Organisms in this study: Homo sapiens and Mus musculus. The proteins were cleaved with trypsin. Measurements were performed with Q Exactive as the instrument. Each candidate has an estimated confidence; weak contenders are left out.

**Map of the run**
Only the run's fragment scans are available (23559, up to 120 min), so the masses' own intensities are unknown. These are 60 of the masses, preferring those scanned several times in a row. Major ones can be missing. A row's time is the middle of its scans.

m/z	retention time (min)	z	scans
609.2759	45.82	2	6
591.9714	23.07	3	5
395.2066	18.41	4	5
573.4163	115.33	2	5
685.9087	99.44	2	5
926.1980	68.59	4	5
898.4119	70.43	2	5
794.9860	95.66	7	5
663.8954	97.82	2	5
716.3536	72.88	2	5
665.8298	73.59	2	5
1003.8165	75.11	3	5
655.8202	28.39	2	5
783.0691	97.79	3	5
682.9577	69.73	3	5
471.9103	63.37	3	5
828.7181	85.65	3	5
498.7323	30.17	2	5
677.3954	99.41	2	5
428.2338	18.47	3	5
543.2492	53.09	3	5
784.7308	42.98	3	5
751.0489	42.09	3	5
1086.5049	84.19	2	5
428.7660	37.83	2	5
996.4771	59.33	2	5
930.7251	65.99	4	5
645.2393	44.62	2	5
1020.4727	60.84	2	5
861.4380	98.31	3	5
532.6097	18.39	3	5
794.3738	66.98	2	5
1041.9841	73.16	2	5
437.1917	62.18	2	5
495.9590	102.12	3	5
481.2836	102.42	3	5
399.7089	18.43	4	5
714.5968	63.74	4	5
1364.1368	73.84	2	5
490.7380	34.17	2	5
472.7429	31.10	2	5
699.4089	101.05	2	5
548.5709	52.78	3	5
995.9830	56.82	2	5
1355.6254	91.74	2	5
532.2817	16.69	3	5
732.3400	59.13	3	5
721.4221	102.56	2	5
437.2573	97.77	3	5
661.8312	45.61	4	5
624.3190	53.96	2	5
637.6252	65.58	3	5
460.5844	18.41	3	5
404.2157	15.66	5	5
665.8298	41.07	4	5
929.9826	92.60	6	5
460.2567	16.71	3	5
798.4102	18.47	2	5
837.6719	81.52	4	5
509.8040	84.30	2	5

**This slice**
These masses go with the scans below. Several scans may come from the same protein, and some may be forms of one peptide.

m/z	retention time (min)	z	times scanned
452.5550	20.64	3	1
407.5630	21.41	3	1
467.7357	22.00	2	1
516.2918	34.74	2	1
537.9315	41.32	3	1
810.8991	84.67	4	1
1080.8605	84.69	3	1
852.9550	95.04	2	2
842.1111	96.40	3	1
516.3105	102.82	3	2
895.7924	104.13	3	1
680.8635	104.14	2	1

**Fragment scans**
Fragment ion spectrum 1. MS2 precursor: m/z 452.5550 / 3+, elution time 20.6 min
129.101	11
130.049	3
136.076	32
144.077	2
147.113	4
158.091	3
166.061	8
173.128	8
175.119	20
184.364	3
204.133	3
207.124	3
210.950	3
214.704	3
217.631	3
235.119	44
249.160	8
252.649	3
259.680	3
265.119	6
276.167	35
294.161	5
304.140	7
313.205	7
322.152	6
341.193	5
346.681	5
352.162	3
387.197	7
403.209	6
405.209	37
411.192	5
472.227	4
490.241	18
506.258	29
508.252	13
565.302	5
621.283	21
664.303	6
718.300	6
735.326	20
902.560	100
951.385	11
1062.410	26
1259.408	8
Hits: no reliable match

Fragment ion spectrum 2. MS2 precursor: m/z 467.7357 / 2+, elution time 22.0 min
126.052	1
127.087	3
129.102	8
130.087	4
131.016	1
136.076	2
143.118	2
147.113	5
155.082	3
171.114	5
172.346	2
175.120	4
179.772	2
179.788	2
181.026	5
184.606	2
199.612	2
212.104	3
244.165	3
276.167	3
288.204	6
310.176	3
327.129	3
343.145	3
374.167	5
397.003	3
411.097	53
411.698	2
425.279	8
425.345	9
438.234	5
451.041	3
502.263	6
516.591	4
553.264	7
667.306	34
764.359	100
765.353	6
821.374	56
Hits:
#1 LGPNDQYK: 0.99
Source protein: Cytochrome c oxidase subunit NDUFA4 (NDUFA4, O00483)
Peak identities: 147.113 -> y1 | 310.176 -> y2 | 438.234 -> y3 | 553.264 -> y4 | 667.306 -> y5 | 764.359 -> y6 | 821.374 -> y7 | 171.114 -> b2 | 129.102 -> y1-18 | 130.087 -> y1-17 | 374.167 -> y6-17(2+) | 143.118 -> a2 | 127.087 -> int GP-28 | 155.082 -> int GP | 212.104 -> int PN | 327.129 -> int PND | 136.076 -> imm(Y)

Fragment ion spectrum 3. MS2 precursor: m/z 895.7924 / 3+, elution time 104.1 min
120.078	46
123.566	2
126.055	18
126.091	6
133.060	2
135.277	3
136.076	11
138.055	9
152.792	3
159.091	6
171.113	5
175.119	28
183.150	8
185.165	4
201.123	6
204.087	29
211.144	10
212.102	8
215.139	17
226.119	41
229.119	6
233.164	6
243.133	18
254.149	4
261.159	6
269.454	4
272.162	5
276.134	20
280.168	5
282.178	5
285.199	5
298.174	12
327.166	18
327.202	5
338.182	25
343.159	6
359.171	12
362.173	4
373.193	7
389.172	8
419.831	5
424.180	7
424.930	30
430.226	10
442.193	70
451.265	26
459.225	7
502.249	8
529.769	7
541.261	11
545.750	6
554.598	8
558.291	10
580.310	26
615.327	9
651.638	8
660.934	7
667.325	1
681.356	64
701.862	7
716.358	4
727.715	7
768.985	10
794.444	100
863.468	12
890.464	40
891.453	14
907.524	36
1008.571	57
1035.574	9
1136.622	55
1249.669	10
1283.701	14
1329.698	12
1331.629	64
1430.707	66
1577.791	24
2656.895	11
Hits:
#1 IETSALDSTNVEAAFQTILTEIYR: 0.99
Source protein: Ras-related protein Rab-11A (RAB11A, P62491)
Peak identities: 175.119 -> y1 | 338.182 -> y2 | 451.265 -> y3 | 580.310 -> y4 | 681.356 -> y5 | 794.444 -> y6 | 907.524 -> y7 | 1008.571 -> y8 | 1136.622 -> y9 | 1283.701 -> y10 | 243.133 -> b2 | 502.249 -> b5 | 615.327 -> b6 | 1331.629 -> b13 | 215.139 -> a2 | 201.123 -> int LD-28 | 229.119 -> int LD | 254.149 -> int SAL-18 | 272.162 -> int SAL | 276.134 -> int FQ | 343.159 -> int NVE | 120.078 -> imm(F) | 136.076 -> imm(Y)

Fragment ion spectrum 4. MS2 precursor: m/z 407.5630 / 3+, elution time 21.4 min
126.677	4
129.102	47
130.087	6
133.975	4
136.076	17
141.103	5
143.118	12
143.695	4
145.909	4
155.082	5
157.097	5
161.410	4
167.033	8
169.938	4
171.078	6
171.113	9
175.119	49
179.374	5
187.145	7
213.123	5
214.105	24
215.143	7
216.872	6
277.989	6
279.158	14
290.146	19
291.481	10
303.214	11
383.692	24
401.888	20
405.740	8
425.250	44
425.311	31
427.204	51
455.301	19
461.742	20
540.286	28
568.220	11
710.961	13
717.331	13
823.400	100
Hits:
#1 KGLVGPELHDR: 0.99
Source protein: Plectin (PLEC, Q15149)
Peak identities: 175.119 -> y1 | 290.146 -> y2 | 427.204 -> y3 | 214.105 -> y3(2+) | 540.286 -> y4 | 383.692 -> y6(2+) | 823.400 -> y7 | 461.742 -> y8(2+) | 455.301 -> b5 | 141.103 -> b3-18(2+) | 401.888 -> precursor-17(3+) | 129.102 -> int VG-28 | 143.118 -> int GL-28 | 155.082 -> int GP | 157.097 -> int VG | 171.113 -> int GL

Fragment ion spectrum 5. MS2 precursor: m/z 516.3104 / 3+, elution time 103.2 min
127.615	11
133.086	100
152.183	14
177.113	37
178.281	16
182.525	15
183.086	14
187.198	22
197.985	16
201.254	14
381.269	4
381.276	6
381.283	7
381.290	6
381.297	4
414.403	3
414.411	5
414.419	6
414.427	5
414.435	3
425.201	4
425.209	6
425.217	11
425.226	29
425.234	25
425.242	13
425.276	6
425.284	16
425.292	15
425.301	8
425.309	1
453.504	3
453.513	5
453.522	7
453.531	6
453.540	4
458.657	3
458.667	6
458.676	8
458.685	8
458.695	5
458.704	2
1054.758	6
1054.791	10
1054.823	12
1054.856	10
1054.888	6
Hits: no peptide assigned

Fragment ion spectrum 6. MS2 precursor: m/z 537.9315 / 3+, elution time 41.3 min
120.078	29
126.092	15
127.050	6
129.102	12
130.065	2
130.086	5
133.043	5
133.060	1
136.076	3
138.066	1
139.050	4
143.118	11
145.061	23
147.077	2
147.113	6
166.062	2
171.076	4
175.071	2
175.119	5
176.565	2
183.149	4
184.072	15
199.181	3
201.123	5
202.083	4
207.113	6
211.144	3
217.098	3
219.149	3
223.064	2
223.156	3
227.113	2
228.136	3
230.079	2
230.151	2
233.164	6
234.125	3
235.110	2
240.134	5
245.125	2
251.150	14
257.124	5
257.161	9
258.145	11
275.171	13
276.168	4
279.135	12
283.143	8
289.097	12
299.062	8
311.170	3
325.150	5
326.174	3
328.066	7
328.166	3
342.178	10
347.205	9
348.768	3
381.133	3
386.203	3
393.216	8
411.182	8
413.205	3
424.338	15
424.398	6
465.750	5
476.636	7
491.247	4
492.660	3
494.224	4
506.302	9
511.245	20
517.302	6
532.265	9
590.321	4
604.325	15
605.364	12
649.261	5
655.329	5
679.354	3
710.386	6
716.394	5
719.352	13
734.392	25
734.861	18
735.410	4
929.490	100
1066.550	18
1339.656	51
Hits:
#1 GSGAC[Carbamidomethyl]LHPLDSLEQK: 0.99
Source protein: EF-hand calcium-binding domain-containing protein 4B (CRACR2A, Q9BSW2)
Peak identities: 147.113 -> y1 | 275.171 -> y2 | 517.302 -> y4 | 604.325 -> y5 | 719.352 -> y6 | 929.490 -> y8 | 1066.550 -> y9 | 590.321 -> y10(2+) | 1339.656 -> y11 | 145.061 -> b2 | 202.083 -> b3 | 129.102 -> y1-18 | 130.086 -> y1-17 | 257.161 -> y2-18 | 258.145 -> y2-17 | 386.203 -> y3-18 | 127.050 -> b2-18 | 184.072 -> b3-18 | 532.265 -> precursor-17(3+) | 289.097 -> int GAC[Carbamidomethyl] | 411.182 -> int C[Carbamidomethyl]LH | 413.205 -> int PLDS | 655.329 -> int PLDSLE | 133.043 -> imm(C(cam))

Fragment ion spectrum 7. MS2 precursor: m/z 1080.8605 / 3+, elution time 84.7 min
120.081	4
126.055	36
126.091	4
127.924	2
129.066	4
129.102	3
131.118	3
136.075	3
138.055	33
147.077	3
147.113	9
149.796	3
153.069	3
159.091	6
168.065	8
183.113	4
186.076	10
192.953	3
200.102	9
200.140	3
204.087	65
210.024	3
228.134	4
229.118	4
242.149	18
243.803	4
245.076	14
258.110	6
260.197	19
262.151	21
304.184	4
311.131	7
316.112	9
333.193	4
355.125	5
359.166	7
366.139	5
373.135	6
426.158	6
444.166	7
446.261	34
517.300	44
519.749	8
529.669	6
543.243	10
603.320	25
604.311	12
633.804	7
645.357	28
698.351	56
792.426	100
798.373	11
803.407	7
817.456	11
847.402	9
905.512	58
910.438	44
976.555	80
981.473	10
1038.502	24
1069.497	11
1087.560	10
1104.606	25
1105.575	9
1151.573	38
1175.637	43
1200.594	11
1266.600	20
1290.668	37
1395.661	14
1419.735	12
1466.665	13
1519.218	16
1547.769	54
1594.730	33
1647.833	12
Hits:
#1 LQANRDPDAGIDEAQVEQDAQALFQAGELK: 0.99
Source protein: Annexin A5 (ANXA5, P08758)
Peak identities: 147.113 -> y1 | 260.197 -> y2 | 446.261 -> y4 | 517.300 -> y5 | 645.357 -> y6 | 792.426 -> y7 | 905.512 -> y8 | 976.555 -> y9 | 1104.606 -> y10 | 1175.637 -> y11 | 1290.668 -> y12 | 1547.769 -> y14 | 242.149 -> b2 | 698.351 -> b6 | 910.438 -> b8 | 981.473 -> b9 | 1038.502 -> b10 | 519.749 -> b10(2+) | 1151.573 -> b11 | 1266.600 -> b12 | 633.804 -> b12(2+) | 1395.661 -> b13 | 1466.665 -> b14 | 1594.730 -> b15 | 847.402 -> b16(2+) | 129.102 -> y1-18 | 1087.560 -> y10-17 | 129.066 -> int AG | 200.102 -> int QA | 200.140 -> int QV-28 | 228.134 -> int QV | 229.118 -> int ID | 245.076 -> int DE | 258.110 -> int EQ | 316.112 -> int DEA | 355.125 -> int EQD-18 | 373.135 -> int EQD | 120.081 -> imm(F)

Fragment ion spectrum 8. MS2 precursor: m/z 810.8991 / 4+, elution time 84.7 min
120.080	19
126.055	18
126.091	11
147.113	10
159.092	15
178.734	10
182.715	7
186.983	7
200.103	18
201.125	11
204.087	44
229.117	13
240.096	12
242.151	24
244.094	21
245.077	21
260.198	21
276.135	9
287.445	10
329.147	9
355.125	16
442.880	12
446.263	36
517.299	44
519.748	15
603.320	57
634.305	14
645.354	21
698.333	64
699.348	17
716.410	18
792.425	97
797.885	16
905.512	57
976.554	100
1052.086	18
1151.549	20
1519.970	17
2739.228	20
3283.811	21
The same neutral mass as scan 7, in a different charge state and at about the same time. Shared peaks include scan 7's y1, y2, y4, y5, y6, y7, y8 and y9.
Hits:
#1 LQANRDPDAGIDEAQVEQDAQALFQAGELK: 0.90
Source protein: Annexin A5 (ANXA5, P08758)
Peak identities: 147.113 -> y1 | 260.198 -> y2 | 446.263 -> y4 | 517.299 -> y5 | 645.354 -> y6 | 792.425 -> y7 | 905.512 -> y8 | 976.554 -> y9 | 242.151 -> b2 | 519.748 -> b10(2+) | 698.333 -> b13(2+) | 797.885 -> b15(2+) | 200.103 -> int QA | 201.125 -> int ID-28 | 229.117 -> int ID | 244.094 -> int QD | 245.077 -> int DE | 276.135 -> int FQ | 329.147 -> int EAQ | 120.080 -> imm(F)

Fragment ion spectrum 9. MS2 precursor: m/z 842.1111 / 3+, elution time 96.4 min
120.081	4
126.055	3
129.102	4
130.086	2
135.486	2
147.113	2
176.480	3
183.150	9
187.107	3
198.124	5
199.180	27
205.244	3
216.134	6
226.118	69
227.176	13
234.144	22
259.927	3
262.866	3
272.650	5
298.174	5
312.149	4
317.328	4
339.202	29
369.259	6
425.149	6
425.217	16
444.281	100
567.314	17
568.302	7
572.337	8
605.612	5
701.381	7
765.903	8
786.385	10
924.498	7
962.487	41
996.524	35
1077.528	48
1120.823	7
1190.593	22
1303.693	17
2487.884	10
Hits:
#1 IISVEEDPLPQLLDGGFEQPLSK: 0.99
Source protein: EF-hand calcium-binding domain-containing protein 4B (CRACR2A, Q9BSW2)
Peak identities: 147.113 -> y1 | 234.144 -> y2 | 444.281 -> y4 | 572.337 -> y5 | 701.381 -> y6 | 962.487 -> y9 | 1077.528 -> y10 | 1190.593 -> y11 | 1303.693 -> y12 | 227.176 -> b2 | 786.385 -> b7 | 996.524 -> b9 | 129.102 -> y1-18 | 130.086 -> y1-17 | 216.134 -> y2-18 | 199.180 -> a2 | 187.107 -> int SV | 198.124 -> int PQ-28 | 226.118 -> int PQ | 298.174 -> int PLS | 339.202 -> int LPQ | 567.314 -> int PQLLD | 120.081 -> imm(F)

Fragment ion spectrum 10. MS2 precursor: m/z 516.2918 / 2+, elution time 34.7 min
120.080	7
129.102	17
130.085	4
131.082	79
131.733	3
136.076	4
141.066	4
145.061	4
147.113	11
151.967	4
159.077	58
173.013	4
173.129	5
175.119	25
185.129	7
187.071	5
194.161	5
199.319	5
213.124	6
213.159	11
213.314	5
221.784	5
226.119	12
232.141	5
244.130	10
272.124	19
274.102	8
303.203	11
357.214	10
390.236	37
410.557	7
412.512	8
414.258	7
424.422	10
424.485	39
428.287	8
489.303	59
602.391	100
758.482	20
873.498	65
Hits:
#1 SADGVIVSGVK: 0.99
Source protein: Sorting nexin-6 (SNX6, Q9UNH7)
Peak identities: 147.113 -> y1 | 303.203 -> y3 | 390.236 -> y4 | 489.303 -> y5 | 602.391 -> y6 | 758.482 -> y8 | 873.498 -> y9 | 159.077 -> b2 | 274.102 -> b3 | 129.102 -> y1-18 | 130.085 -> y1-17 | 141.066 -> b2-18 | 131.082 -> a2 | 145.061 -> int SG | 187.071 -> int AD | 213.159 -> int VI | 226.119 -> int VSG-18 | 244.130 -> int VSG | 272.124 -> int DGV | 357.214 -> int IVSG

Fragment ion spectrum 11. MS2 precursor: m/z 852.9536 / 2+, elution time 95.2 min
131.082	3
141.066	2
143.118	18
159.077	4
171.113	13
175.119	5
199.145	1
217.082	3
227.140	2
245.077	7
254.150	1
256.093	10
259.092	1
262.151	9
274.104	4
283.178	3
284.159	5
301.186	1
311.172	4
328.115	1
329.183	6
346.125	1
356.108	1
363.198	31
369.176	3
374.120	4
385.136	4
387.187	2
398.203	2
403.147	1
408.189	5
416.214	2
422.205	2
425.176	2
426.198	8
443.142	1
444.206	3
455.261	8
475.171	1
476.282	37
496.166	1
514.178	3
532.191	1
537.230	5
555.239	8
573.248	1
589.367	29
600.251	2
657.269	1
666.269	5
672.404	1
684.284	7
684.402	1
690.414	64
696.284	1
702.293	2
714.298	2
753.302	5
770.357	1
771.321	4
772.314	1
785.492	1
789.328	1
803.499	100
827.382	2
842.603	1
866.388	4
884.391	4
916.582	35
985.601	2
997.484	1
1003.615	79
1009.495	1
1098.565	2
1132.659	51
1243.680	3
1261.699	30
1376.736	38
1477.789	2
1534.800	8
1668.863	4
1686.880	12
Hits:
#1 GLGTDEESILTLLTSR: 0.99
Source protein: Annexin A5 (ANXA5, P08758)
Peak identities: 175.119 -> y1 | 262.151 -> y2 | 363.198 -> y3 | 476.282 -> y4 | 589.367 -> y5 | 690.414 -> y6 | 803.499 -> y7 | 916.582 -> y8 | 1003.615 -> y9 | 1132.659 -> y10 | 1261.699 -> y11 | 1376.736 -> y12 | 1477.789 -> y13 | 1534.800 -> y14 | 171.113 -> b2 | 329.183 -> b4 | 444.206 -> b5 | 573.248 -> b6 | 702.293 -> b7 | 789.328 -> b8 | 672.404 -> y6-18 | 785.492 -> y7-18 | 985.601 -> y9-18 | 1243.680 -> y11-18 | 311.172 -> b4-18 | 426.198 -> b5-18 | 555.239 -> b6-18 | 684.284 -> b7-18 | 771.321 -> b8-18 | 884.391 -> b9-18 | 997.484 -> b10-18 | 143.118 -> a2 | 301.186 -> a4 | 416.214 -> a5 | 131.082 -> int GT-28 | 141.066 -> int GT-18 | 159.077 -> int GT | 217.082 -> int TD | 245.077 -> int DE | 256.093 -> int GTD-18 | 259.092 -> int EE | 274.104 -> int GTD | 328.115 -> int TDE-18 | 346.125 -> int TDE | 356.108 -> int DEE-18 | 374.120 -> int DEE | 387.187 -> int LGTD | 403.147 -> int GTDE

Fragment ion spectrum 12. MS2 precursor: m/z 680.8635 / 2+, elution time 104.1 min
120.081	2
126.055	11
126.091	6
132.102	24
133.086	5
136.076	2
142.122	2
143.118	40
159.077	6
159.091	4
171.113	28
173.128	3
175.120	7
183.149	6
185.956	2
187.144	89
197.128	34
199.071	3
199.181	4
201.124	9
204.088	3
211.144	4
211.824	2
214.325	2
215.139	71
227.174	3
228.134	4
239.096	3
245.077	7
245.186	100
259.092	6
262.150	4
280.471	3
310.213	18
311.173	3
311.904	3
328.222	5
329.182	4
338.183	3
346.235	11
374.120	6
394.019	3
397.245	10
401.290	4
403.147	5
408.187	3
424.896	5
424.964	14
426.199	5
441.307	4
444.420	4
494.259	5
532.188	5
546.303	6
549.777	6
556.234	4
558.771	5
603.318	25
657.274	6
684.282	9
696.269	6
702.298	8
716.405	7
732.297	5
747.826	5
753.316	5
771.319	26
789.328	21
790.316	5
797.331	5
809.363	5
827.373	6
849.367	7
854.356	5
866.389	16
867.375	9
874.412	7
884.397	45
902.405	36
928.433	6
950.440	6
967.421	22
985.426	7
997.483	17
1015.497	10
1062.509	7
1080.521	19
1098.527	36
Against scan 11, the neutral mass is about 344.18 Da lighter. The peaks in common include scan 11's b2, b4, b7 and b8. Moved by the same mass: scan 11's y4 to 132.102 (y1 here), y5 to 245.186 (y2 here), y6 to 346.235 (y3 here).
Hits:
#1 GLGTDEESILTLL: 0.99
Source protein: Annexin A5 (ANXA5, P08758)
Peak identities: 132.102 -> y1 | 245.186 -> y2 | 346.235 -> y3 | 171.113 -> b2 | 228.134 -> b3 | 329.182 -> b4 | 702.298 -> b7 | 789.328 -> b8 | 902.405 -> b9 | 1015.497 -> b10 | 227.174 -> y2-18 | 328.222 -> y3-18 | 441.307 -> y4-18 | 311.173 -> b4-18 | 426.199 -> b5-18 | 684.282 -> b7-18 | 771.319 -> b8-18 | 884.397 -> b9-18 | 997.483 -> b10-18 | 1098.527 -> b11-18 | 143.118 -> a2 | 874.412 -> a9 | 159.077 -> int GT | 173.128 -> int SI-28 | 187.144 -> int LT-28 | 197.128 -> int LT-18 | 201.124 -> int SI | 215.139 -> int LT | 245.077 -> int DE | 259.092 -> int EE | 374.120 -> int DEE | 403.147 -> int GTDE

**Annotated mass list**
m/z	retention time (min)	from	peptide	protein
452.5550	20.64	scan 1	not assigned	-
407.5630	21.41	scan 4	KGLVGPELHDR	PLEC
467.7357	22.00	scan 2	LGPNDQYK	NDUFA4
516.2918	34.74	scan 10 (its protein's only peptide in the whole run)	SADGVIVSGVK	SNX6 (rests on one peptide)
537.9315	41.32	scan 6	GSGAC[Carbamidomethyl]LHPLDSLEQK	CRACR2A
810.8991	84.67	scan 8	LQANRDPDAGIDEAQVEQDAQALFQAGELK	ANXA5
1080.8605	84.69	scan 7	LQANRDPDAGIDEAQVEQDAQALFQAGELK	ANXA5
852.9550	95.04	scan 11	GLGTDEESILTLLTSR	ANXA5
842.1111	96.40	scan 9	IISVEEDPLPQLLDGGFEQPLSK	CRACR2A
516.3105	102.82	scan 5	not assigned	-
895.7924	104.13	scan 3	IETSALDSTNVEAAFQTILTEIYR	RAB11A
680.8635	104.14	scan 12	GLGTDEESILTLL	ANXA5

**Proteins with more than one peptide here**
- Scans 6 and 9: 2 peptides of EF-hand calcium-binding domain-containing protein 4B (CRACR2A, Q9BSW2). These scans cover residues 25-39 and 471-493 of its 731 residues.
- Scans 7, 8, 11 and 12: 3 peptides of Annexin A5 (ANXA5, P08758). These scans cover residues 30-45 and 157-186 of its 320 residues.